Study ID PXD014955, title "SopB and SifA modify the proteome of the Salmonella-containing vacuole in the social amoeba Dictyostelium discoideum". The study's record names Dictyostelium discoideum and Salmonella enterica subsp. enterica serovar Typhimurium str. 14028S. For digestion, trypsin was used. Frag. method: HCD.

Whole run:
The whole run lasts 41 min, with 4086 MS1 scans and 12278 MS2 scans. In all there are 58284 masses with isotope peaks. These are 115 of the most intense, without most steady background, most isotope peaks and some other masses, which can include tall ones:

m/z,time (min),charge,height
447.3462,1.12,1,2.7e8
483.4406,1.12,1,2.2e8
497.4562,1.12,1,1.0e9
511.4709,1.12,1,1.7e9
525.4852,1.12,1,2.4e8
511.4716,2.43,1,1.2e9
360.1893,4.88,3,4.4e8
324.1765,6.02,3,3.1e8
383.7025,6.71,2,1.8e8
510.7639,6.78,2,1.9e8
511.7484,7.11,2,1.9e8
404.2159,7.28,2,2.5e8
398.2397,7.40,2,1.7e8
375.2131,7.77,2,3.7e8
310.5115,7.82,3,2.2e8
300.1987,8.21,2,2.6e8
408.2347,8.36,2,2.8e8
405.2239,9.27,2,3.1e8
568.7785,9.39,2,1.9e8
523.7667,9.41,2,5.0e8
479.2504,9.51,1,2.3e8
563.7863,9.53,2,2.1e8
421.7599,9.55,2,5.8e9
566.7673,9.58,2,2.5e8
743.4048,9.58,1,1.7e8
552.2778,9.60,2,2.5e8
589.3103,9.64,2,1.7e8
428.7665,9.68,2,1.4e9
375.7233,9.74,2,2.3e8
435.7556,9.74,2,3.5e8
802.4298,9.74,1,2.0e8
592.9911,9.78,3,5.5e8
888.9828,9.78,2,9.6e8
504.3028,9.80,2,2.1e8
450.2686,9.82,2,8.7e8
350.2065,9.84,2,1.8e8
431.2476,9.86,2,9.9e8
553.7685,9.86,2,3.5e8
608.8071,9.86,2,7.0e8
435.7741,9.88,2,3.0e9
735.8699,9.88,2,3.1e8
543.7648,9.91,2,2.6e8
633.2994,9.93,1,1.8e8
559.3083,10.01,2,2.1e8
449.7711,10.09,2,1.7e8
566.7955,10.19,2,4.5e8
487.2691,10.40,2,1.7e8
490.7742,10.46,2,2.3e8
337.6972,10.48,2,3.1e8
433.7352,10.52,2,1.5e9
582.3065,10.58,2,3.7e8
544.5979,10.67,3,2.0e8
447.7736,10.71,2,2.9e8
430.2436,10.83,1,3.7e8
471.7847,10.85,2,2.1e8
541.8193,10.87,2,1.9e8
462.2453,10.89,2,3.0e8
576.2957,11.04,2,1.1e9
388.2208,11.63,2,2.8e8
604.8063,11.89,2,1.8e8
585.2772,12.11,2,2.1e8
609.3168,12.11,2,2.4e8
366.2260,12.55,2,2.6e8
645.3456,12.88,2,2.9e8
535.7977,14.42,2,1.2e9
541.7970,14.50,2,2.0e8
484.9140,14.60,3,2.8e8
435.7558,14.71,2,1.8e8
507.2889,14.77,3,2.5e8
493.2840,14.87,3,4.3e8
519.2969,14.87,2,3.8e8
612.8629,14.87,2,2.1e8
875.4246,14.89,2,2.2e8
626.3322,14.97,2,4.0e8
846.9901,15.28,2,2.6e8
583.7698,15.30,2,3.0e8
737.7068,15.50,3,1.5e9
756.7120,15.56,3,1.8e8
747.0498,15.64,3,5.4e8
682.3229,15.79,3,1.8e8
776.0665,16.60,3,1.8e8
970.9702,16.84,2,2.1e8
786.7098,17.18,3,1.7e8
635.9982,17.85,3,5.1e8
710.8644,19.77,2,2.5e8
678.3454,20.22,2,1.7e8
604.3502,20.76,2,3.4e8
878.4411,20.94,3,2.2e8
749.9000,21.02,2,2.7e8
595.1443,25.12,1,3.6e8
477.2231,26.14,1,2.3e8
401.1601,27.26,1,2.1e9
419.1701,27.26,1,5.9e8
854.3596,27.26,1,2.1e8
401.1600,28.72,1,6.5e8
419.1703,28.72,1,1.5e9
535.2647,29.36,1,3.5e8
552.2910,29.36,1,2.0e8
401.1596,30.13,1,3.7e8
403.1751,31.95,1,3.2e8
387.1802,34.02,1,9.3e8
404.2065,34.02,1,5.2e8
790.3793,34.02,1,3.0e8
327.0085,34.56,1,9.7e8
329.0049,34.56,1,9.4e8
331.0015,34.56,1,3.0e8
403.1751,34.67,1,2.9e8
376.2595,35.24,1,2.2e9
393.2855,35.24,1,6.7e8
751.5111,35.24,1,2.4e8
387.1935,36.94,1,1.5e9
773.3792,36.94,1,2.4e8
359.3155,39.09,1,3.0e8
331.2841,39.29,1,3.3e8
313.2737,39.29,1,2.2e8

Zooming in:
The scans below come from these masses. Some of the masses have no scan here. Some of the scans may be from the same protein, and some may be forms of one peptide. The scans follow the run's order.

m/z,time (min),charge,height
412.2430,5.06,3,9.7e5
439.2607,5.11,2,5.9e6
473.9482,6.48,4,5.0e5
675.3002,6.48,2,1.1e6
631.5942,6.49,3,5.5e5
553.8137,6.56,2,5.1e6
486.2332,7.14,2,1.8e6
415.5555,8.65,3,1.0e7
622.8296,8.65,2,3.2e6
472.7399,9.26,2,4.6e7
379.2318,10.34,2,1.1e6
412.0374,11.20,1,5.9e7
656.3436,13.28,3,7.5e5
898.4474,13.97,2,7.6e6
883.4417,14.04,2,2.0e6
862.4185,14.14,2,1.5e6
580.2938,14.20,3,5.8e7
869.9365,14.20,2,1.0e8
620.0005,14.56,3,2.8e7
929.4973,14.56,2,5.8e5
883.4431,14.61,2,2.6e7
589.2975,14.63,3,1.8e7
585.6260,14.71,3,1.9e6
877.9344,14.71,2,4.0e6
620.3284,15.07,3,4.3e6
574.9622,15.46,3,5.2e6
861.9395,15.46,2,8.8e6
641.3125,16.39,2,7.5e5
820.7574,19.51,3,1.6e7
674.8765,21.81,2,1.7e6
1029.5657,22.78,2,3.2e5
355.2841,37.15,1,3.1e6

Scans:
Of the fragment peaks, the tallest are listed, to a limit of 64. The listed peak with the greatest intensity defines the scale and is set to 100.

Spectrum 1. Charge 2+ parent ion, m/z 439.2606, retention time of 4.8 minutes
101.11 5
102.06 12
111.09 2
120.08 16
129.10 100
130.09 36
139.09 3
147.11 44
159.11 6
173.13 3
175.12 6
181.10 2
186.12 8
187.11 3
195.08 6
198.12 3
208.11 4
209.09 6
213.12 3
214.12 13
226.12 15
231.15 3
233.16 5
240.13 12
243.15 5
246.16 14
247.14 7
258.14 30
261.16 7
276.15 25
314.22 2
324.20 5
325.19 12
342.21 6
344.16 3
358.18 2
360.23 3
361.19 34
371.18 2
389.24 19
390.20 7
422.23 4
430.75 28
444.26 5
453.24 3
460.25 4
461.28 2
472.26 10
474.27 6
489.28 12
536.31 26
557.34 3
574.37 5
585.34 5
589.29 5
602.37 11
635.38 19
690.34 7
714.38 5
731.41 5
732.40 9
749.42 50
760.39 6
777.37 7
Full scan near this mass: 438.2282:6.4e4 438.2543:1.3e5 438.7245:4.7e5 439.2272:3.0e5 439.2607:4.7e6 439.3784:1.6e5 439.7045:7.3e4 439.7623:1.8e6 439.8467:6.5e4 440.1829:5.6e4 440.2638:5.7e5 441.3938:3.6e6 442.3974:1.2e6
Best candidate: KNVFIEK (prob. 99%)
Assigned peaks: y1-H2O+ at 129.10; y6+ at 749.42; y1+ at 147.11; y1-NH3+ at 130.09; int NVF at 361.19; y2-H2O+ at 258.14; precursor-NH3++ at 430.75; y4+ at 536.31; y2+ at 276.15; y5+ at 635.38; y3+ at 389.24; imm F at 120.08; b2-NH3+ at 226.12; int NV at 214.12; b4+ at 489.28; imm E at 102.06; b3-NH3+ at 325.19; b5+ at 602.37; b4-NH3+ at 472.26; y6-NH3+ at 732.40; int NV-CO at 186.12; int VF at 247.14; int FI at 261.16; int FIE at 390.20; int NVFI at 474.27; b3+ at 342.21; a1+ at 101.11; b6+ at 731.41; b2+ at 243.15; b6-NH3+ at 714.38; b3-H2O+ at 324.20; int FI-CO at 233.16; a5+ at 574.37; b5-NH3+ at 585.34; int VFI at 360.23; a3+ at 314.22; a4+ at 461.28

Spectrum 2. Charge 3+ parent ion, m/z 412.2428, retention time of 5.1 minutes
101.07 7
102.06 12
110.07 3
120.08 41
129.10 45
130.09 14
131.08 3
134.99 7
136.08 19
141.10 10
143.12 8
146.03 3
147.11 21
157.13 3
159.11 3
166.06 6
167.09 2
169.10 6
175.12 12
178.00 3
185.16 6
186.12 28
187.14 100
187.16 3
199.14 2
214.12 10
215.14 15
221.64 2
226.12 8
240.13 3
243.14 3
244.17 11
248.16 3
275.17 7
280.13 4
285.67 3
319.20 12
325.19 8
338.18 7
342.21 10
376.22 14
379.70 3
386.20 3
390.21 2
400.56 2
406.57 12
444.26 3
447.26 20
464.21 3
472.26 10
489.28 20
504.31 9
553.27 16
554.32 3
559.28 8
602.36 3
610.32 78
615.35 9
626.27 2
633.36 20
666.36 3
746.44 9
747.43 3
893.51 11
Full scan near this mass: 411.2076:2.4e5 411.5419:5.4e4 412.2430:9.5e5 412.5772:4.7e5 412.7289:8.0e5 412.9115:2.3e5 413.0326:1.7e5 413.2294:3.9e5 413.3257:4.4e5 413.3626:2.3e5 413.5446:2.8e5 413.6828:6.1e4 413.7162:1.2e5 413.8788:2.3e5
Against scan 1, the neutral mass is about 357.20 Da heavier. Recurring here: that scan's b2+, b3+, b4+, b5+ and y1+. Moved by the same mass: that scan's y2+ to 633.36 (y5+ here), y3+ to 746.44 (y6+ here), y4+ to 893.51 (y7+ here).
Best candidate: KNVFIEK[Carbamidomethyl]ATK (prob. 70%)
Assigned peaks: y1-H2O+ at 129.10; imm F at 120.08; y1+ at 147.11; y5+ at 633.36; y7++ at 447.26; b4+ at 489.28; y1-NH3+ at 130.09; precursor-NH3+++ at 406.57; imm E at 102.06; y3+ at 319.20; y7+ at 893.51; b4-NH3+ at 472.26; b3+ at 342.21; y5-H2O+ at 615.35; y6+ at 746.44; y4+ at 504.31; b2-NH3+ at 226.12; b3-NH3+ at 325.19; int EK[Carbamidomethyl]A at 386.20; b5+ at 602.36; b2+ at 243.14; y2+ at 248.16

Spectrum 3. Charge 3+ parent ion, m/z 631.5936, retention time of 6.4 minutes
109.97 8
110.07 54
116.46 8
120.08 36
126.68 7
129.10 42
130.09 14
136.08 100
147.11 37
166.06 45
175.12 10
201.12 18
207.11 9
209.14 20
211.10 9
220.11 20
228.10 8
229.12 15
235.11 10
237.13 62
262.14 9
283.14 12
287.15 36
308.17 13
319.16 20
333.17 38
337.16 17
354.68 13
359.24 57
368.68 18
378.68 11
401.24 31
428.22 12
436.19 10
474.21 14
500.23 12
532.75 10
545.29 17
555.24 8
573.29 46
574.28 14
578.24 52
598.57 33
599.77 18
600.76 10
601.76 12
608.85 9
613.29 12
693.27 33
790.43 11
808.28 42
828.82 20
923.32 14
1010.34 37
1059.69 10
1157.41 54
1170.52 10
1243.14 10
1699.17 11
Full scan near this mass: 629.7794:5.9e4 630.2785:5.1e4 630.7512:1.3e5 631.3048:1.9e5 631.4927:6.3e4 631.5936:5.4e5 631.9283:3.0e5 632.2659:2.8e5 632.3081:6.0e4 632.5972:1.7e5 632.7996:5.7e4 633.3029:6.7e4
Best candidate: VHAQHYFSDDN[Deamidated]GSDGDK (prob. 99%)
Assigned peaks: imm Y at 136.08; b2+ at 237.13; imm H at 110.07; y11+ at 1157.41; y6+ at 578.24; b5+ at 573.29; y8+ at 808.28; y1-H2O+ at 129.10; y10+ at 1010.34; y1+ at 147.11; b5++ at 287.15; imm F at 120.08; y16+++ at 598.57; y7+ at 693.27; y3+ at 319.16; a2+ at 209.14; y15++ at 828.82; b6++ at 368.68; int HAQ at 337.16; a5+ at 545.29; y1-NH3+ at 130.09; int HAQH at 474.21; y9+ at 923.32; b3+ at 308.17; int AQHY at 500.23; b10++ at 600.76; int FS at 235.11; y2+ at 262.14; int FS-CO at 207.11

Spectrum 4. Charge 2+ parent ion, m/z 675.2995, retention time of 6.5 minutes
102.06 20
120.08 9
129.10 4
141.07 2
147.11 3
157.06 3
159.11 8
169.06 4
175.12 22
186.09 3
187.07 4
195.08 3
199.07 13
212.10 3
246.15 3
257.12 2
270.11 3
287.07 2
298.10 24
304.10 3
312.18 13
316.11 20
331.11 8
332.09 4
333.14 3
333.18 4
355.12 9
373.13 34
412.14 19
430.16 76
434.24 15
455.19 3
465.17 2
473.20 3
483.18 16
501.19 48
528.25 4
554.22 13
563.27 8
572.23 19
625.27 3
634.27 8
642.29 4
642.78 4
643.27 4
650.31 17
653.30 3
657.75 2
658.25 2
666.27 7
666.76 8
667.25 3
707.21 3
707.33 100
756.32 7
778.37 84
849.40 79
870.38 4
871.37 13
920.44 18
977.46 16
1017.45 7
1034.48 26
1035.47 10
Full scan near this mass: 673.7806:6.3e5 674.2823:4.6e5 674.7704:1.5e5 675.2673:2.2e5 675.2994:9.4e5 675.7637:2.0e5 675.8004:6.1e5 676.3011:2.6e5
Best candidate: [Formyl]-ASEGGAAAGSETSAR (prob. 75%); alternatively AS[Formyl]EGGAAAGSETSAR (prob. 15%)
Assigned peaks for the first candidate: y7+ at 707.33; y8+ at 778.37; y9+ at 849.40; b5+ at 430.16; b6+ at 501.19; b4+ at 373.13; y12+ at 1034.48; b3-H2O+ at 298.10; y1+ at 175.12; b3+ at 316.11; imm E at 102.06; b5-H2O+ at 412.14; b7+ at 572.23; y10+ at 920.44; y6+ at 650.31; y11+ at 977.46; b6-H2O+ at 483.18; y4+ at 434.24; b7-H2O+ at 554.22; b4-H2O+ at 355.12; y5+ at 563.27; y12-NH3+ at 1017.45; b2-H2O+ at 169.06; y3+ at 333.18; b8+ at 643.27; b2+ at 187.07; y2+ at 246.15; a6+ at 473.20; int GGA at 186.09; int GGAA at 257.12

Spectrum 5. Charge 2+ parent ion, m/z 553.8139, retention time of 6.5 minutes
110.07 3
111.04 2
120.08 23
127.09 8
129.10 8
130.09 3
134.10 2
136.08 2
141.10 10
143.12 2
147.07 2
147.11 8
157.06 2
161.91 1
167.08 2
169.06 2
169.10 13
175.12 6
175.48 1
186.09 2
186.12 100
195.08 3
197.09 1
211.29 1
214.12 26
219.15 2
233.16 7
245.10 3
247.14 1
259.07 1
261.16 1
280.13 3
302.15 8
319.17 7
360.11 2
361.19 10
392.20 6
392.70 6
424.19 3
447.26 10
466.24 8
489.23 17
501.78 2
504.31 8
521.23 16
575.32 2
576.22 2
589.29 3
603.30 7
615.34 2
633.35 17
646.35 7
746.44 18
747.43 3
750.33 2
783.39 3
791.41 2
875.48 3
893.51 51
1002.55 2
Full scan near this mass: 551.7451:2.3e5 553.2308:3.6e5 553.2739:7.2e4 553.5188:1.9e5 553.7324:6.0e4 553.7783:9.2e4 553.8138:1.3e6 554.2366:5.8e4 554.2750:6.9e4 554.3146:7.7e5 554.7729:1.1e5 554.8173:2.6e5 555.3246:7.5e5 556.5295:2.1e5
Best candidate: NVFIEK[Carbamidomethyl]ATK (prob. 70%)
Assigned peaks: a2+ at 186.12; y7+ at 893.51; b2+ at 214.12; imm F at 120.08; y6+ at 746.44; y5+ at 633.35; b3+ at 361.19; y7++ at 447.26; y1+ at 147.11; y4+ at 504.31; y1-H2O+ at 129.10; y1-NH3+ at 130.09; int VF-CO at 219.15; y5-H2O+ at 615.34; int FIEK[Carbamidomethyl] at 575.32; b2-NH3+ at 197.09; int VF at 247.14

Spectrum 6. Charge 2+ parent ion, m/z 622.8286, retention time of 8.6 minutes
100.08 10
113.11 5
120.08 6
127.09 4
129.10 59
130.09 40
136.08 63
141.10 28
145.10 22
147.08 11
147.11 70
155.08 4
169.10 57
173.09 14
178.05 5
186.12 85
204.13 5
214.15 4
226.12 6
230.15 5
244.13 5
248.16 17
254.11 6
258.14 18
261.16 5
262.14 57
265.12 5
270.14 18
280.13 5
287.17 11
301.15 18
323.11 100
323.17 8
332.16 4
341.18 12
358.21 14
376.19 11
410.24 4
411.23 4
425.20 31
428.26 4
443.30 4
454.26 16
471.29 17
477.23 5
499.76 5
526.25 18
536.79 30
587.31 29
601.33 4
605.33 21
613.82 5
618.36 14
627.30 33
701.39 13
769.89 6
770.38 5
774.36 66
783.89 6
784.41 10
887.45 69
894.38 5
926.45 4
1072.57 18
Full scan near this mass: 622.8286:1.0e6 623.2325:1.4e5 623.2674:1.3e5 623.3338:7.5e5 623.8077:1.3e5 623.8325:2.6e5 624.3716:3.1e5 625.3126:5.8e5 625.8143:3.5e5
Best candidate: ATK[Carbamidomethyl]LFTTYDK (prob. 90%)
Assigned peaks: y1+ at 147.11; y7+ at 887.45; y6+ at 774.36; imm Y at 136.08; y1-H2O+ at 129.10; y2+ at 262.14; y1-NH3+ at 130.09; y5+ at 627.30; y3+ at 425.20; y8++ at 536.79; y9++ at 587.31; a2+ at 145.10; y8+ at 1072.57; y4+ at 526.25; b4+ at 471.29; b4-NH3+ at 454.26; b3+ at 358.21; b2+ at 173.09; b5+ at 618.36; b6-H2O+ at 701.39; b3-NH3+ at 341.18; int TK[Carbamidomethyl] at 287.17; imm F at 120.08; int TY at 265.12; precursor-H2O++ at 613.82; int LF at 261.16; y2-H2O+ at 244.13; a4+ at 443.30; b5-NH3+ at 601.33; b2-H2O+ at 155.08

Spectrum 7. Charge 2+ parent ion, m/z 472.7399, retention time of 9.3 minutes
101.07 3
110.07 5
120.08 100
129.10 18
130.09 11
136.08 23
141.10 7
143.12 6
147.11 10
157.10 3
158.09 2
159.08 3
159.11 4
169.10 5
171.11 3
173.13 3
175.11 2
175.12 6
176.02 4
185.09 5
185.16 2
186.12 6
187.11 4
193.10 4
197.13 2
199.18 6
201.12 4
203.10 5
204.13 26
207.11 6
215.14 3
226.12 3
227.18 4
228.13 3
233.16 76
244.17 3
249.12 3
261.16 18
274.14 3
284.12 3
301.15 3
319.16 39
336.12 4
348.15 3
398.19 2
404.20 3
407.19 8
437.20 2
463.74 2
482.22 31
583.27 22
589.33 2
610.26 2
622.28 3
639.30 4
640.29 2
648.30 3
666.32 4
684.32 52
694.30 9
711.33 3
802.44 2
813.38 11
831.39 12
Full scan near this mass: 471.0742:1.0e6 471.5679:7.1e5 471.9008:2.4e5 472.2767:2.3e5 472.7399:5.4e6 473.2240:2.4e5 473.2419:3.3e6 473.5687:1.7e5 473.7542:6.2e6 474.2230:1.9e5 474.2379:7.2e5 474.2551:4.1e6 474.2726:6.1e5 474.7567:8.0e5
Best candidate: LFTTYD[Carbamidomethyl]K (prob. 65%); alternatively LFTTYDK[Carbamidomethyl] (prob. 5%)
Assigned peaks for the first candidate: imm F at 120.08; a2+ at 233.16; y5+ at 684.32; y2+ at 319.16; y3+ at 482.22; imm Y at 136.08; y4+ at 583.27; b2+ at 261.16; y1-H2O+ at 129.10; y6+ at 831.39; y6-H2O+ at 813.38; y1-NH3+ at 130.09; y1+ at 147.11; y6-H2O++ at 407.19; int TT at 203.10; int TT-H2O at 185.09; int YD[Carbamidomethyl] at 336.12; int FT at 249.12; y2-H2O+ at 301.15; precursor-H2O++ at 463.74; int TT-CO at 175.11

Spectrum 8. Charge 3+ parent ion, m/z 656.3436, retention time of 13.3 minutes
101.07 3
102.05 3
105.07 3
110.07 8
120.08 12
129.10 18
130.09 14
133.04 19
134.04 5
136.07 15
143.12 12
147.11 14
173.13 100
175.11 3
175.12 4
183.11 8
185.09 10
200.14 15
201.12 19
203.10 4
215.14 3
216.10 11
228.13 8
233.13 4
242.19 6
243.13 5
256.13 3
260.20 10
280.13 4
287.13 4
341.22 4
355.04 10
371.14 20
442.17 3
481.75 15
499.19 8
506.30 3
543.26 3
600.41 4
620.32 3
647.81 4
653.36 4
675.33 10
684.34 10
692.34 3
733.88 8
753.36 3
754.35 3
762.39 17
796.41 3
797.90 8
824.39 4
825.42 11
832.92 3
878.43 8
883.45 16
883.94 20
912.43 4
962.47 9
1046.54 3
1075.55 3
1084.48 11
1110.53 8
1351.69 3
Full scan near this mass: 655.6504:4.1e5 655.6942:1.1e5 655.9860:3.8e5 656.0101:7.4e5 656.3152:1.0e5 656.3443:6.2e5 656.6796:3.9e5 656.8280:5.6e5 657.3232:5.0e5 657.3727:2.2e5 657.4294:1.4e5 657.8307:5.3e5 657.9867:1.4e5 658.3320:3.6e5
Best candidate: SITNAQYDKDTELNLIK isolated at M+1 (prob. 85%)
Assigned peaks: a2+ at 173.13; b2+ at 201.12; y1-H2O+ at 129.10; y15++ at 883.45; imm Y at 136.07; y1+ at 147.11; y1-NH3+ at 130.09; y2+ at 260.20; b2-H2O+ at 183.11; y2-H2O+ at 242.19; int TNA at 287.13; int LNL at 341.22; y5+ at 600.41; y11+ at 1351.69; imm Q at 101.07; imm E at 102.05; y14++ at 832.92

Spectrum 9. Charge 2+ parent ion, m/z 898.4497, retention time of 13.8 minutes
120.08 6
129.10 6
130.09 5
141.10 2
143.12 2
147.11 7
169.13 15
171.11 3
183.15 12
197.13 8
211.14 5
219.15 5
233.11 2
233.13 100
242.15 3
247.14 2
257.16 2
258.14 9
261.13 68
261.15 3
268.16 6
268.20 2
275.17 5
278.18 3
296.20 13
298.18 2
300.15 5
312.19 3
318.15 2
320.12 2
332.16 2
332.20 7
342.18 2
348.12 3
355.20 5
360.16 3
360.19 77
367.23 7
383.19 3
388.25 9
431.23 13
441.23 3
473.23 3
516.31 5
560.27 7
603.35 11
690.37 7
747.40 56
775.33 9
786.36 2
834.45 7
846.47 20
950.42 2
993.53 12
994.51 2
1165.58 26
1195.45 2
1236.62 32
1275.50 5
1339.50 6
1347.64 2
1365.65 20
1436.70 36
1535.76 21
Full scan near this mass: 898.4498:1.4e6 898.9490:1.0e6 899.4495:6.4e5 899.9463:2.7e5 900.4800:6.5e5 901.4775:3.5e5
Best candidate: M[Oxidation]IVAEAD[Carbamidomethyl]FVGSSQLQK (prob. 90%)
Assigned peaks: a2+ at 233.13; b3+ at 360.19; b2+ at 261.13; y7+ at 747.40; y13+ at 1436.70; y11+ at 1236.62; y10+ at 1165.58; y14+ at 1535.76; y8+ at 846.47; y12+ at 1365.65; b4+ at 431.23; b3-CH4SO+ at 296.20; y9+ at 993.53; y5+ at 603.35; y2-NH3+ at 258.14; y3+ at 388.25; b2-CH4SO+ at 197.13; b5+ at 560.27; y1+ at 147.11; b4-CH4SO+ at 367.23; y6+ at 690.37; a3+ at 332.20; imm F at 120.08; y1-H2O+ at 129.10; int VAE at 300.15; y4+ at 516.31; y2+ at 275.17; y1-NH3+ at 130.09; int FV-CO at 219.15; int VA at 171.11; int QL at 242.15; b8+ at 950.42; int D[Carbamidomethyl]F at 320.12; y12-H2O+ at 1347.64; int FV at 247.14; b3-H2O+ at 342.18; int VA-CO at 143.12; y2-H2O+ at 257.16

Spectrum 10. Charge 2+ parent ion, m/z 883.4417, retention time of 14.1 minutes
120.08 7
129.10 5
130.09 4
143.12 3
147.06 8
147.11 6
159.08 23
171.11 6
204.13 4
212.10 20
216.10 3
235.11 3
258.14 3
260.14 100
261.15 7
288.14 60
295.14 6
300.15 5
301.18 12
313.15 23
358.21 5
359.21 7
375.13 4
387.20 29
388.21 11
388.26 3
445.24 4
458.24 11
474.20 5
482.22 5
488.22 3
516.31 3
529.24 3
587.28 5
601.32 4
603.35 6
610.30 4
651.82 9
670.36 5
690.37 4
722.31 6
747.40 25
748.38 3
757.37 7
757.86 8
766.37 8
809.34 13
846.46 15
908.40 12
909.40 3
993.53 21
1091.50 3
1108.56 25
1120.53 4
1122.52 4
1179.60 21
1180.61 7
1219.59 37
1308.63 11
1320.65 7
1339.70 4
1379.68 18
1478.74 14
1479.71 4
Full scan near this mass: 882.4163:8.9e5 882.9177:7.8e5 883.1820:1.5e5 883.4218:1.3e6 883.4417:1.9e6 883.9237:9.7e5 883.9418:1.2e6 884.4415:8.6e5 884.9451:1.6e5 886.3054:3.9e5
Compared with scan 9, this peptide measures about 30.02 Da lighter. Shared peaks include scan 9's y1+, y3+, y4+, y5+, y6+, y7+, y8+ and y9+.
Best candidate: [Carbamyl]-MIVAEADFVGSSQLQK (prob. 80%)
Assigned peaks: a2+ at 260.14; b2+ at 288.14; b3+ at 387.20; y10+ at 1108.56; y7+ at 747.40; y11+ at 1179.60; y9+ at 993.53; y13+ at 1379.68; y8+ at 846.46; y14+ at 1478.74; y12+ at 1308.63; b4+ at 458.24; a1+ at 147.06; imm F at 120.08; a3+ at 359.21; y1+ at 147.11; y5+ at 603.35; int VA at 171.11; int VAE at 300.15; b5+ at 587.28; y1-H2O+ at 129.10; y6+ at 690.37; y1-NH3+ at 130.09; int VA-CO at 143.12; int SQ at 216.10; y4+ at 516.31; y3+ at 388.26; y2-NH3+ at 258.14

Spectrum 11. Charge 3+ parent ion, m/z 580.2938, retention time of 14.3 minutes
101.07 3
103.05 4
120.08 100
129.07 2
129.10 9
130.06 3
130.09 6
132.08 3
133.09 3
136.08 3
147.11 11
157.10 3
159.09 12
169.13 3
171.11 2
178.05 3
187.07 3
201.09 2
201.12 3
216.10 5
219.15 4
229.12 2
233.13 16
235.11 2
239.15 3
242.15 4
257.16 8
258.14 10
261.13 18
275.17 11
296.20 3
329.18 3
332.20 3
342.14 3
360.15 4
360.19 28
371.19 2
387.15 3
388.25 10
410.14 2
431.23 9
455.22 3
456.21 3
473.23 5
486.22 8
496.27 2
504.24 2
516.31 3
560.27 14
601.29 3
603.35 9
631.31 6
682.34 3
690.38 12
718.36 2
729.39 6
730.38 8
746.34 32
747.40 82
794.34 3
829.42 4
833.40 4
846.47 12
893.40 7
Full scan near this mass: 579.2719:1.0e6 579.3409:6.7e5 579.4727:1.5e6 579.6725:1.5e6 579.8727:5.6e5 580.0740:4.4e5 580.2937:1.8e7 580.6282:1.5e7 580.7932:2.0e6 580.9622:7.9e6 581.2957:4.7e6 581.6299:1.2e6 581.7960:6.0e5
Relative to scan 9, this peptide measures about 57.03 Da lighter. Shared peaks include scan 9's y1+, y2+, y3+, y4+, y5+, y6+, y7+ and y8+. Shifted by that mass: scan 9's b8+ to 893.40.
Best candidate: M[Oxidation]IVAEADFVGSSQLQK (prob. 99%)
Assigned peaks: imm F at 120.08; y7+ at 747.40; b7+ at 746.34; b3+ at 360.19; b2+ at 261.13; a2+ at 233.13; b5+ at 560.27; y6+ at 690.38; y8+ at 846.47; y1+ at 147.11; y2+ at 275.17; y2-NH3+ at 258.14; y3+ at 388.25; b4+ at 431.23; y1-H2O+ at 129.10; y5+ at 603.35; y7-NH3+ at 730.38; y2-H2O+ at 257.16; b8+ at 893.40; y7-H2O+ at 729.39; y1-NH3+ at 130.09; b6+ at 631.31; int SQ at 216.10; int GSSQ at 360.15; int QL at 242.15; imm Q at 101.07; b7-CH4SO+ at 682.34; y4+ at 516.31; a3+ at 332.20; int AD at 187.07; int VG at 157.10; int SQL at 329.18; int AEAD at 387.15; b3-CH4SO+ at 296.20; int AE at 201.09; int VAEA at 371.19; int VA at 171.11; b5-CH4SO+ at 496.27

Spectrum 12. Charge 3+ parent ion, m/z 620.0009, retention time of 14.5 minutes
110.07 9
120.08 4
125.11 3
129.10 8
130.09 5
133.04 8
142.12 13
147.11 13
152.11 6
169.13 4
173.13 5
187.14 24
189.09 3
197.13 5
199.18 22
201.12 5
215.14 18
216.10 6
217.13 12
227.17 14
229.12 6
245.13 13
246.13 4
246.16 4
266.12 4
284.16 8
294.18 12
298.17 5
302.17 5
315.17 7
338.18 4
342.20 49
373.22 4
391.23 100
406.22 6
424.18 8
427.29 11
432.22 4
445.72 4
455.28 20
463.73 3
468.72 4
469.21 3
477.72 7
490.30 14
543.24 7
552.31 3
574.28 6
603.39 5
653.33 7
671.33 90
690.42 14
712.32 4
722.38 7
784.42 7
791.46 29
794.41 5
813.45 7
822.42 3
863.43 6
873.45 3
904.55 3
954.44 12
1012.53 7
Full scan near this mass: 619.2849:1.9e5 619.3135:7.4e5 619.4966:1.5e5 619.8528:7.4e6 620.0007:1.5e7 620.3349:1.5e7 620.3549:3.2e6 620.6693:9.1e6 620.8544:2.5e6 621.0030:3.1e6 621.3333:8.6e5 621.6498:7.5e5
Best candidate: LTTVHQNC[Carbamidomethyl]ITSIVPFK (prob. 99%)
Assigned peaks: y3+ at 391.23; y7+ at 791.46; a2+ at 187.14; b2+ at 215.14; y6+ at 690.42; y4+ at 490.30; y1+ at 147.11; int PF at 245.13; int PF-CO at 217.13; b8+ at 954.44; y2+ at 294.18; imm H at 110.07; int TTV-H2O at 284.16; imm C(cam) at 133.04; y1-H2O+ at 129.10; y12++ at 722.38; b8++ at 477.72; int TTV at 302.17; y5+ at 603.39; int TV at 201.12; y1-NH3+ at 130.09; b2-H2O+ at 197.13; b7+ at 794.41; int TV-CO at 173.13; b3-H2O+ at 298.17; int TVH at 338.18; y3-H2O+ at 373.22; imm F at 120.08; b8-H2O++ at 468.72; int HQ at 266.12; y8+ at 904.55; y14++ at 822.42; int TS at 189.09; b8-NH3++ at 469.21; b5+ at 552.31

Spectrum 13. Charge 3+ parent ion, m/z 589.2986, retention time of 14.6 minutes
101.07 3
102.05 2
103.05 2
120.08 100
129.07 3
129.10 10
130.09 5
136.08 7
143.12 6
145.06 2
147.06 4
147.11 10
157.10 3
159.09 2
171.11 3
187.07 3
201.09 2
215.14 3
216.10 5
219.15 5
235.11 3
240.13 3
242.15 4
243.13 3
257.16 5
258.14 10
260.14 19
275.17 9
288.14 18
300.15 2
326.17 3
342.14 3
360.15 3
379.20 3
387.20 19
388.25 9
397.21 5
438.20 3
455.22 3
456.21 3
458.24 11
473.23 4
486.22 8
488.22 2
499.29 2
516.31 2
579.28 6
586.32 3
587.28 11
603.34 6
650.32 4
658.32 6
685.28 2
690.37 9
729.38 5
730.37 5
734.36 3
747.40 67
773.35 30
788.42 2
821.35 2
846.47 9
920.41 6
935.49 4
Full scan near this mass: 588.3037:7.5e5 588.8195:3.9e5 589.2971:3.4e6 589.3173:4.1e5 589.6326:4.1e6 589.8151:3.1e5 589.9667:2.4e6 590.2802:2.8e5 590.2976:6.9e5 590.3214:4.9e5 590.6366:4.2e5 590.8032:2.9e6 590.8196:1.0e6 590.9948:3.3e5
Against scan 11, this peptide measures about 27.01 Da heavier. Shared peaks include that scan's y1+, y2+, y3+, y4+, y5+, y6+, y7+ and y8+. Shifted by that mass: that scan's b2+ to 288.14, b3+ to 387.20, b4+ to 458.24, b5+ to 587.28, b6+ to 658.32.
Best candidate: [Carbamyl]-MIVAEADFVGSSQLQK (prob. 85%)
Assigned peaks: imm F at 120.08; y7+ at 747.40; b7+ at 773.35; a2+ at 260.14; b3+ at 387.20; b2+ at 288.14; b5+ at 587.28; b4+ at 458.24; y2-NH3+ at 258.14; y1-H2O+ at 129.10; y1+ at 147.11; y6+ at 690.37; y8+ at 846.47; y2+ at 275.17; y3+ at 388.25; y5+ at 603.34; int VA-CO at 143.12; b6+ at 658.32; b8+ at 920.41; y2-H2O+ at 257.16; y7-NH3+ at 730.37; y1-NH3+ at 130.09; int SQ at 216.10; y7-H2O+ at 729.38; int QL at 242.15; a1+ at 147.06; int VA at 171.11; imm Q at 101.07; y5-NH3+ at 586.32; int AD at 187.07; int GSSQ at 360.15; int VG at 157.10; y4+ at 516.31; imm E at 102.05; y4-NH3+ at 499.29; int VAE at 300.15; int GS at 145.06; int AE at 201.09

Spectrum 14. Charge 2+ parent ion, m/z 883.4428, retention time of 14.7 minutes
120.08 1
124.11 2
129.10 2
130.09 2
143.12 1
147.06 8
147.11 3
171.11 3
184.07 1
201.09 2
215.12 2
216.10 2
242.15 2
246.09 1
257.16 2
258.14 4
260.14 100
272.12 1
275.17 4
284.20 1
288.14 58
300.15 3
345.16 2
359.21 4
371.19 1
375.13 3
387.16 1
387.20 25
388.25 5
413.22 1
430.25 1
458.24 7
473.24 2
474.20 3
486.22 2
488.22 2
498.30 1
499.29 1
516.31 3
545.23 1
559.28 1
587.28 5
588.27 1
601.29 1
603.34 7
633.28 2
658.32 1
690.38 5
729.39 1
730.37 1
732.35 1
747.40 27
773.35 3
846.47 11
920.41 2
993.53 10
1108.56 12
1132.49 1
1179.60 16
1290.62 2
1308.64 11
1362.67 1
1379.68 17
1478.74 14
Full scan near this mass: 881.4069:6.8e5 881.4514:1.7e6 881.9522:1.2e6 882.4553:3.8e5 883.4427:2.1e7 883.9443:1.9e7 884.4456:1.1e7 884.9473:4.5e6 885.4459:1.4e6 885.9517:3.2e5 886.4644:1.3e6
The same neutral mass as scan 13, at another charge and at about the same time. The peaks in common include that scan's y1+, y2+, y3+, y4+, y5+, y6+, y7+ and y8+.
Best candidate: [Carbamyl]-MIVAEADFVGSSQLQK (prob. 85%)
Assigned peaks: a2+ at 260.14; b2+ at 288.14; y7+ at 747.40; b3+ at 387.20; y13+ at 1379.68; y11+ at 1179.60; y14+ at 1478.74; y10+ at 1108.56; y8+ at 846.47; y12+ at 1308.64; y9+ at 993.53; a1+ at 147.06; b4+ at 458.24; y5+ at 603.34; y6+ at 690.38; b5+ at 587.28; y3+ at 388.25; a3+ at 359.21; y2+ at 275.17; y2-NH3+ at 258.14; int VA at 171.11; int VAE at 300.15; y4+ at 516.31; b7+ at 773.35; y1+ at 147.11; y2-H2O+ at 257.16; y1-H2O+ at 129.10; b8+ at 920.41; y12-H2O+ at 1290.62; int AE at 201.09; int QL at 242.15; int SQ at 216.10; y1-NH3+ at 130.09; b6+ at 658.32; int VAEA at 371.19; imm F at 120.08; int IVA at 284.20; y7-NH3+ at 730.37; int VA-CO at 143.12; y4-NH3+ at 499.29; a4+ at 430.25; int AEA at 272.12; y7-H2O+ at 729.39; y4-H2O+ at 498.30

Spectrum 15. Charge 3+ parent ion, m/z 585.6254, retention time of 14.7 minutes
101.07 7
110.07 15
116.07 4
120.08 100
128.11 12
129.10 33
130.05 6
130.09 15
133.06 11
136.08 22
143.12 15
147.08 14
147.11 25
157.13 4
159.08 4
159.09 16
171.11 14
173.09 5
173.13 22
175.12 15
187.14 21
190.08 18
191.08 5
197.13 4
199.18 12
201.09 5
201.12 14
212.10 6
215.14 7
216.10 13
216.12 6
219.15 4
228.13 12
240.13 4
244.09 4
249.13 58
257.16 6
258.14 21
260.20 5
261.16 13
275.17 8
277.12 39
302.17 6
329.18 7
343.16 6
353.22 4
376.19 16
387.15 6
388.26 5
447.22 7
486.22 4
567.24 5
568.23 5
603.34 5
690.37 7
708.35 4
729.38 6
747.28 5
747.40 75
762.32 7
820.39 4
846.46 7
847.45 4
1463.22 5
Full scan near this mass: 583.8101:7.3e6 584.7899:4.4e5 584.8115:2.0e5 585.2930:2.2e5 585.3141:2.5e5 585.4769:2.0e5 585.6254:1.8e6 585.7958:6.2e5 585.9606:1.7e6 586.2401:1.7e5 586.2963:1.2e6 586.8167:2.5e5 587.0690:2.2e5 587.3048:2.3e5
Against scan 14, the neutral mass is about 11.02 Da lighter. Shared peaks include that scan's y1+, y2+, y3+, y5+, y6+, y7+ and y8+. Moved by the same mass: scan 14's b2+ to 277.12, b3+ to 376.19, b4+ to 447.22, b7+ to 762.32.
Best candidate: M[Dioxidation]IVAEADFVGSSQLQK (prob. 85%)
Assigned peaks: imm F at 120.08; y7+ at 747.40; a2+ at 249.13; b2+ at 277.12; y1-H2O+ at 129.10; y1+ at 147.11; y2-NH3+ at 258.14; b3+ at 376.19; y1-NH3+ at 130.09; int VA-CO at 143.12; int VA at 171.11; int SQ at 216.10; y2+ at 275.17; imm Q at 101.07; y8+ at 846.46; b7+ at 762.32; b4+ at 447.22; y6+ at 690.37; int SQL at 329.18; y7-H2O+ at 729.38; int AEAD at 387.15; y2-H2O+ at 257.16; y5++ at 302.17; int AE at 201.09; int AE-CO at 173.09; y5+ at 603.34; y3+ at 388.26

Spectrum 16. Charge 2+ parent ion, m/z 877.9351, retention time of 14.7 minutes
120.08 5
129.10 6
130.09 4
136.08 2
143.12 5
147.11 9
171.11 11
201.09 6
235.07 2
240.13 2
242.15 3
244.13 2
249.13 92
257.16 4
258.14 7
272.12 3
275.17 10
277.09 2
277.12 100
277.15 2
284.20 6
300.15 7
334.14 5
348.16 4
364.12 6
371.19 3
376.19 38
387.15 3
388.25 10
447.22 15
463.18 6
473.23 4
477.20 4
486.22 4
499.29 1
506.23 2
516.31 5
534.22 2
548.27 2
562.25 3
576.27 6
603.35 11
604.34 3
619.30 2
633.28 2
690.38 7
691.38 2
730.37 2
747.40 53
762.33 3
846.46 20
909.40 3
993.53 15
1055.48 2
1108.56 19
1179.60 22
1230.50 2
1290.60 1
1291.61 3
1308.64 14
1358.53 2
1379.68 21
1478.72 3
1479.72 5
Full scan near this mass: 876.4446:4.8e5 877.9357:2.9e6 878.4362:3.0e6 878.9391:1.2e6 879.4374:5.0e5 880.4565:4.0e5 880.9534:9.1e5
The same neutral mass as scan 15, at another charge and at about the same time. Shared peaks include that scan's b7+, y1+, y2+, y3+, y5+, y6+, y7+ and y8+.
Best candidate: M[Dioxidation]IVAEADFVGSSQLQK (prob. 85%)
Assigned peaks: b2+ at 277.12; a2+ at 249.13; y7+ at 747.40; b3+ at 376.19; y11+ at 1179.60; y13+ at 1379.68; y8+ at 846.46; y10+ at 1108.56; y9+ at 993.53; b4+ at 447.22; y12+ at 1308.64; int VA at 171.11; y5+ at 603.35; y2+ at 275.17; y3+ at 388.25; y1+ at 147.11; int VAE at 300.15; y6+ at 690.38; y2-NH3+ at 258.14; b5+ at 576.27; y1-H2O+ at 129.10; int EADF at 463.18; int AE at 201.09; int IVA at 284.20; int VA-CO at 143.12; imm F at 120.08; y4+ at 516.31; int ADF at 334.14; y2-H2O+ at 257.16; y1-NH3+ at 130.09; int QL at 242.15; int AEAD at 387.15; int VAEA at 371.19; b7+ at 762.33; int AEA at 272.12; b8+ at 909.40; y12-NH3+ at 1291.61; int VGS at 244.13; y7-NH3+ at 730.37; y4-NH3+ at 499.29

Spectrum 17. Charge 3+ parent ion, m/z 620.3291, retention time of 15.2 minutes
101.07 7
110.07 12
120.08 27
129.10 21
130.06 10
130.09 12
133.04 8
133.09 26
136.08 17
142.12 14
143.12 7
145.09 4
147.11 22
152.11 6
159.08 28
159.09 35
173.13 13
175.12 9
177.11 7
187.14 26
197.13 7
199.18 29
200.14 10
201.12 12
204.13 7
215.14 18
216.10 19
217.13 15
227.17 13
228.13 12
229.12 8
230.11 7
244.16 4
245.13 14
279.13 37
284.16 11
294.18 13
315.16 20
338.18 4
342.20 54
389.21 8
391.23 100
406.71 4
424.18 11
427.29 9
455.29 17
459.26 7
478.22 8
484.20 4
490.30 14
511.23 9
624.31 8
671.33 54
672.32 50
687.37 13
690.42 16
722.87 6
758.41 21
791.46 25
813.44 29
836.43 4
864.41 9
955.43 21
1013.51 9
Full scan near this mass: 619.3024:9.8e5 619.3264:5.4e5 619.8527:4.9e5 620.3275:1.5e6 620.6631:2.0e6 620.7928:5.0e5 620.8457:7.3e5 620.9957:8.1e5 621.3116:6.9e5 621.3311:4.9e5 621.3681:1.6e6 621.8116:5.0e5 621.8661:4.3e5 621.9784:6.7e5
Compared with scan 12, this peptide measures about 0.98 Da heavier. Shared peaks include that scan's b2+, y1+, y2+, y3+, y4+, y6+ and y7+. Moved by the same mass, divided by the ion's charge: scan 12's b8+ to 955.43, b8++ to 478.22, y12++ to 722.87.
Best candidate: LTTVHQ[Deamidated]NC[Carbamidomethyl]ITSIVPFK (prob. 65%); alternatively LTTVHQN[Deamidated]C[Carbamidomethyl]ITSIVPFK (prob. 35%)
Assigned peaks for the first candidate: y3+ at 391.23; imm F at 120.08; a2+ at 187.14; y7+ at 791.46; y1+ at 147.11; y1-H2O+ at 129.10; b8+ at 955.43; b2+ at 215.14; y6+ at 690.42; y4+ at 490.30; y2+ at 294.18; imm H at 110.07; y1-NH3+ at 130.09; b8++ at 478.22; imm C(cam) at 133.04; b2-H2O+ at 197.13; y12++ at 722.87; int TVH at 338.18

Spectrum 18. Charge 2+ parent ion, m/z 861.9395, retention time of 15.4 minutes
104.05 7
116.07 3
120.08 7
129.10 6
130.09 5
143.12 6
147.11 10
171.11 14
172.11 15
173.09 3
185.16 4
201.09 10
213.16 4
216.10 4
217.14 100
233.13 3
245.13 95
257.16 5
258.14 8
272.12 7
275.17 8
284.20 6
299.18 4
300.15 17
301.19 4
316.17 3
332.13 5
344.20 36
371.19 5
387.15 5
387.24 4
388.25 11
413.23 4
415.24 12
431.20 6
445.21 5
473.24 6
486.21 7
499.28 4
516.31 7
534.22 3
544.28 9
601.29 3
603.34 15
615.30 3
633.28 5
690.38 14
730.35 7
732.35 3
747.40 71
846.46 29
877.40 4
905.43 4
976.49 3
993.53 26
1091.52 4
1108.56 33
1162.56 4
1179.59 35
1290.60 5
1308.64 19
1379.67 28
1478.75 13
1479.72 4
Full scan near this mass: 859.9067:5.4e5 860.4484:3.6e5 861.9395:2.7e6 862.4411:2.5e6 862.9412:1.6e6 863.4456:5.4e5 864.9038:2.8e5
Compared with scan 11, the neutral mass is about 16.00 Da lighter. Recurring here: scan 11's y1+, y2+, y3+, y4+, y5+, y6+, y7+ and y8+. Moved by the same mass: scan 11's b2+ to 245.13, b3+ to 344.20, b4+ to 415.24, b5+ to 544.28, b7+ to 730.35.
Best candidate: MIVAEADFVGSSQLQK (prob. 99%)
Assigned peaks: a2+ at 217.14; b2+ at 245.13; y7+ at 747.40; b3+ at 344.20; y11+ at 1179.59; y10+ at 1108.56; y8+ at 846.46; y13+ at 1379.67; y9+ at 993.53; y12+ at 1308.64; int VAE at 300.15; y5+ at 603.34; int VA at 171.11; y6+ at 690.38; y14+ at 1478.75; b4+ at 415.24; y3+ at 388.25; int AE at 201.09; y1+ at 147.11; b5+ at 544.28; y2+ at 275.17; y2-NH3+ at 258.14; y4+ at 516.31; imm M at 104.05; imm F at 120.08; b7+ at 730.35; int AEA at 272.12; y1-H2O+ at 129.10; int IVA at 284.20; int VA-CO at 143.12; int VAEA at 371.19; y2-H2O+ at 257.16; int AEAD at 387.15; y1-NH3+ at 130.09; y4-NH3+ at 499.28; int IV at 213.16; y11-NH3+ at 1162.56; int IV-CO at 185.16; int SQ at 216.10; b8+ at 877.40; a4+ at 387.24; b9+ at 976.49; int AE-CO at 173.09

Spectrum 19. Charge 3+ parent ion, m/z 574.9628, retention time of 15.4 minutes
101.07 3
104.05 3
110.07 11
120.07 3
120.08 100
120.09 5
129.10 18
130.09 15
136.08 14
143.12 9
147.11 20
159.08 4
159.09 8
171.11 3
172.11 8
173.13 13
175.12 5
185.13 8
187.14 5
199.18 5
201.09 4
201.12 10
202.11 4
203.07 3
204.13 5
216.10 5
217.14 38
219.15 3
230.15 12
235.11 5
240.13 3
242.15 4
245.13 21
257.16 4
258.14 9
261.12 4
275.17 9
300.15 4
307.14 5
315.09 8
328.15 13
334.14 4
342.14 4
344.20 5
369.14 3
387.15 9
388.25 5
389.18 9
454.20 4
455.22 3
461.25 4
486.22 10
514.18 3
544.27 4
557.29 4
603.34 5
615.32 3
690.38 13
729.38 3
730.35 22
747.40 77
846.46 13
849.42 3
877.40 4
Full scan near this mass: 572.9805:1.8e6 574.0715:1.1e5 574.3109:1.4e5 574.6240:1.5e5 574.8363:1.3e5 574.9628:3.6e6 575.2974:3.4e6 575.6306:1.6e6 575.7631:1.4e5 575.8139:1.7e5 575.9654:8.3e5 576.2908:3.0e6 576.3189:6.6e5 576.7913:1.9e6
Same neutral mass as scan 18, at another charge and at about the same time. The peaks in common include scan 18's b8+, y1+, y2+, y3+, y5+, y6+, y7+ and y8+.
Best candidate: MIVAEADFVGSSQLQK (prob. 99%)
Assigned peaks: imm F at 120.08; y7+ at 747.40; a2+ at 217.14; b7+ at 730.35; b2+ at 245.13; y1+ at 147.11; y1-H2O+ at 129.10; y1-NH3+ at 130.09; y8+ at 846.46; y6+ at 690.38; y2+ at 275.17; y2-NH3+ at 258.14; int VA-CO at 143.12; int AEAD at 387.15; b3+ at 344.20; y3+ at 388.25; int SQ at 216.10; y5+ at 603.34; b5+ at 544.27; b8+ at 877.40; int QL at 242.15; int VAE at 300.15; y2-H2O+ at 257.16; int AE at 201.09; int ADF at 334.14; b6+ at 615.32; imm Q at 101.07; imm M at 104.05; y7-H2O+ at 729.38; int VA at 171.11

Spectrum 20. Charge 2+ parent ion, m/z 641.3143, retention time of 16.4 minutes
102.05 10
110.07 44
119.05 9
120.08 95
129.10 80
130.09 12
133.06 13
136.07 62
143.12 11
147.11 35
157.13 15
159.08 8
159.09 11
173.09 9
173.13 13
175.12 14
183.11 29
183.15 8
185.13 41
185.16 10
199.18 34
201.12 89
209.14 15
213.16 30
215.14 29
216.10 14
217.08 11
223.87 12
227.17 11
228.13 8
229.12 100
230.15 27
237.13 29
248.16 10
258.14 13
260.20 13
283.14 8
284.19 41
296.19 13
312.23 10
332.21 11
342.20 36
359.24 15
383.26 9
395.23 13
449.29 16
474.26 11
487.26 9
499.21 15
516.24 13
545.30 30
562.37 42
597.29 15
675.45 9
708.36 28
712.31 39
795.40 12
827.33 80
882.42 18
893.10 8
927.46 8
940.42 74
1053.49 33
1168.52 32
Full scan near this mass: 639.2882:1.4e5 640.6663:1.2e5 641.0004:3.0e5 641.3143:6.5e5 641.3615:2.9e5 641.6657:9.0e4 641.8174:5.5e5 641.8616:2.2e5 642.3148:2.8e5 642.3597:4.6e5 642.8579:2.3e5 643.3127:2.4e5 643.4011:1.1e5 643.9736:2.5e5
Best candidate: IN[Deamidated]LLDDSDFTK (prob. 99%)
Assigned peaks: b2+ at 229.12; imm F at 120.08; a2+ at 201.12; y7+ at 827.33; y1-H2O+ at 129.10; y8+ at 940.42; y6+ at 712.31; b3+ at 342.20; y1+ at 147.11; int LL-CO at 199.18; y9+ at 1053.49; y10+ at 1168.52; y2-H2O+ at 230.15; y5+ at 597.29; y3+ at 395.23; y1-NH3+ at 130.09; int LL at 227.17; y2+ at 248.16

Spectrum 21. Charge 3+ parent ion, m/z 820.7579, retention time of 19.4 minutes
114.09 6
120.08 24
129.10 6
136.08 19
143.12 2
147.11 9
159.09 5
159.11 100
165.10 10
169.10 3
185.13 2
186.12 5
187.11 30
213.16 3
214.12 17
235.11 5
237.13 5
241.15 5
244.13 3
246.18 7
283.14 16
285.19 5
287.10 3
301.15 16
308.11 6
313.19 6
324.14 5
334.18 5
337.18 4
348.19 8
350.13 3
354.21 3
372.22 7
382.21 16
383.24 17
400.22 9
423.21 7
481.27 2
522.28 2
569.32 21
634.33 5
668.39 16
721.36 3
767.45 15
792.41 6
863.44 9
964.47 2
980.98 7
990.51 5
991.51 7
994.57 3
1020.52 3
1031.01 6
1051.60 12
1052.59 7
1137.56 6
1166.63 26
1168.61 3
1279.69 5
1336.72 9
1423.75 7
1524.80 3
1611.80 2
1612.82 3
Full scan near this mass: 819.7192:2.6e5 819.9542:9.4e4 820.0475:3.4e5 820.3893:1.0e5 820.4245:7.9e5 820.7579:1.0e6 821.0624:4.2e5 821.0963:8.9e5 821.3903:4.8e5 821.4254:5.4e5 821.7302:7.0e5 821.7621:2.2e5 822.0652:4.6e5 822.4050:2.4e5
Best candidate: SVGGVVSDFSTSGLDGNIVVWHVK isolated at M+1 (prob. 99%)
Assigned peaks: a2+ at 159.11; b2+ at 187.11; y10+ at 1166.63; imm F at 120.08; y4+ at 569.32; int VGG at 214.12; y3+ at 383.24; b4+ at 301.15; y5+ at 668.39; b4-H2O+ at 283.14; b5-H2O+ at 382.21; y6+ at 767.45; y9+ at 1051.60; y1+ at 147.11; y12+ at 1336.72; b5+ at 400.22; y2+ at 246.18; y18++ at 980.98; int VWH at 423.21; a5+ at 372.22; y1-H2O+ at 129.10; int VGGV at 313.19; int WH at 324.14; imm W at 159.09; int HV at 237.13; int FS at 235.11; y8+ at 994.57; y14+ at 1524.80; int IV at 213.16; int SDF at 350.13; int DGN at 287.10; b3+ at 244.13; b2-H2O+ at 169.10; int VVWH at 522.28; b6-H2O+ at 481.27

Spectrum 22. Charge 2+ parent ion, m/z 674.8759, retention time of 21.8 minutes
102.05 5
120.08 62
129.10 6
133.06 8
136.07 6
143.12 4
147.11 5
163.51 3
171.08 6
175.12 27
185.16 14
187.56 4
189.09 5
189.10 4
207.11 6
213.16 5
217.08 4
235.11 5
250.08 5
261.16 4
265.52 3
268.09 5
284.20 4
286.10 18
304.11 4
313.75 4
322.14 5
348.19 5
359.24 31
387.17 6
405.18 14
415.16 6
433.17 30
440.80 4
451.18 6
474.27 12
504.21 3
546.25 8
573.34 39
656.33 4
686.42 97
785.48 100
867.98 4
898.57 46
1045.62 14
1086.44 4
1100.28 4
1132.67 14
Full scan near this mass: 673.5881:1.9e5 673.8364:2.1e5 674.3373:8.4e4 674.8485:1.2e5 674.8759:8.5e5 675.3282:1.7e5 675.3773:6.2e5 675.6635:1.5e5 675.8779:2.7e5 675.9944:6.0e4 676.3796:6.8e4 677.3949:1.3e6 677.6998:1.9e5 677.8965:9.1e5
Best candidate: ESSFLVIVDALR (prob. 99%)
Assigned peaks: y7+ at 785.48; y6+ at 686.42; imm F at 120.08; y8+ at 898.57; y5+ at 573.34; y3+ at 359.24; b4-H2O+ at 433.17; y1+ at 175.12; b3-H2O+ at 286.10; int LV-CO at 185.16; y10+ at 1132.67; y9+ at 1045.62; y4+ at 474.27; b5-H2O+ at 546.25; b4+ at 451.18; int SF-CO at 207.11; a2+ at 189.09; a1+ at 102.05; int SSF at 322.14; int LV at 213.16; int SF at 235.11; int SFL at 348.19; b3+ at 304.11; int FL at 261.16; b2+ at 217.08

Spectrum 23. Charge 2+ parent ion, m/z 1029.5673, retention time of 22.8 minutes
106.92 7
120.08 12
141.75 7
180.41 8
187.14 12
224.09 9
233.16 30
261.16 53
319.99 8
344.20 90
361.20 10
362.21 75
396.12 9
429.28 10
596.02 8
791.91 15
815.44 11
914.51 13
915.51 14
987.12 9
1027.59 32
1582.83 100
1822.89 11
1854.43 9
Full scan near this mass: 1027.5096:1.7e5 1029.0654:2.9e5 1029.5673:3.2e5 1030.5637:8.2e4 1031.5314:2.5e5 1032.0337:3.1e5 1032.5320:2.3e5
Best candidate: IFTLPSNQEIVNNLIWR isolated at M+1 (prob. 90%)
Assigned peaks: y13+ at 1582.83; b3-H2O+ at 344.20; b3+ at 362.21; b2+ at 261.16; y8+ at 1027.59; a2+ at 233.16; y13++ at 791.91; y7+ isotope at 915.51; y7+ at 914.51; imm F at 120.08; y6+ at 815.44; y2+ at 361.20

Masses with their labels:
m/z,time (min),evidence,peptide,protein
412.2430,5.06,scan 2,KNVFIEK[Carbamidomethyl]ATK (uncertain),"rplp0, if the peptide is right"
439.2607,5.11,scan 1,KNVFIEK,rplp0
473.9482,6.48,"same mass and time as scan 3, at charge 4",VHAQHYFSDDN[Deamidated]GSDGDK,ompD
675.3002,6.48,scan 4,[Formyl]-ASEGGAAAGSETSAR (site uncertain),arcA
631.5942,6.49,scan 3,VHAQHYFSDDN[Deamidated]GSDGDK,ompD
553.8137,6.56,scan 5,NVFIEK[Carbamidomethyl]ATK (uncertain),"rplp0, if the peptide is right"
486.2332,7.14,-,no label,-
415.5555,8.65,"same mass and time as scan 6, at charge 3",ATK[Carbamidomethyl]LFTTYDK,rplp0
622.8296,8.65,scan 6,ATK[Carbamidomethyl]LFTTYDK,rplp0
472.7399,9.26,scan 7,LFTTYD[Carbamidomethyl]K (uncertain),"rplp0, if the peptide is right"
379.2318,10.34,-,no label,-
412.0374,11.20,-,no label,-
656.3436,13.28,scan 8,SITNAQYDKDTELNLIK isolated at M+1,tRNAHis guanylyltransferase catalytic domain-containing protein (Q86IE7)
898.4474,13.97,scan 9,M[Oxidation]IVAEAD[Carbamidomethyl]FVGSSQLQK,rplp0
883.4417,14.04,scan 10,[Carbamyl]-MIVAEADFVGSSQLQK (uncertain),"rplp0, if the peptide is right"
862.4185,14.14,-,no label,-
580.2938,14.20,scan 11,M[Oxidation]IVAEADFVGSSQLQK,rplp0
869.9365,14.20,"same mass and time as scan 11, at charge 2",M[Oxidation]IVAEADFVGSSQLQK,rplp0
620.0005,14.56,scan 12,LTTVHQNC[Carbamidomethyl]ITSIVPFK,arcA
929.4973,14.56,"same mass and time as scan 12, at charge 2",LTTVHQNC[Carbamidomethyl]ITSIVPFK,arcA
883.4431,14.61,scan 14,[Carbamyl]-MIVAEADFVGSSQLQK,rplp0
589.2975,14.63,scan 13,[Carbamyl]-MIVAEADFVGSSQLQK,rplp0
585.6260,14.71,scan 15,M[Dioxidation]IVAEADFVGSSQLQK,rplp0
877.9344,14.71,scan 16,M[Dioxidation]IVAEADFVGSSQLQK,rplp0
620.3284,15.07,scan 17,LTTVHQ[Deamidated]NC[Carbamidomethyl]ITSIVPFK (site uncertain),arcA
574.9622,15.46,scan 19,MIVAEADFVGSSQLQK,rplp0
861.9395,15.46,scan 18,MIVAEADFVGSSQLQK,rplp0
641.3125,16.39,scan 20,IN[Deamidated]LLDDSDFTK,ompD
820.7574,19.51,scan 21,SVGGVVSDFSTSGLDGNIVVWHVK isolated at M+1,arcA
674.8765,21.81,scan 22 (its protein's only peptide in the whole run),ESSFLVIVDALR,Transmembrane protein (Q54P42) (rests on one peptide)
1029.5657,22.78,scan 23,IFTLPSNQEIVNNLIWR isolated at M+1,tRNAHis guanylyltransferase catalytic domain-containing protein (Q86IE7)
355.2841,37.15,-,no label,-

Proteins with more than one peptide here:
- Scans 1, 6, 9, 11, 13, 14, 15, 16, 18 and 19: 3 peptides of Large ribosomal subunit protein uL10 (rplp0, P22685). These scans cover residues 9-41 of its 305 residues. Scans 2, 5, 7 and 10 may belong here too.
- Scans 3 and 20: 2 peptides of Outer membrane porin protein OmpD (ompD, D0ZXQ1, Salmonella typhimurium). These scans cover residues 38-54 and 334-344 of its 362 residues.
- Scans 4, 12, 17 and 21: 3 peptides of Actin-related protein 2/3 complex subunit 1 (arcA, O96622). These scans cover residues 286-300 and 319-358 of its 369 residues.
- Scans 8 and 23: 2 peptides of tRNAHis guanylyltransferase catalytic domain-containing protein (DDB_G0275625, Q86IE7). These scans cover residues 130-146 and 159-175 of its 291 residues.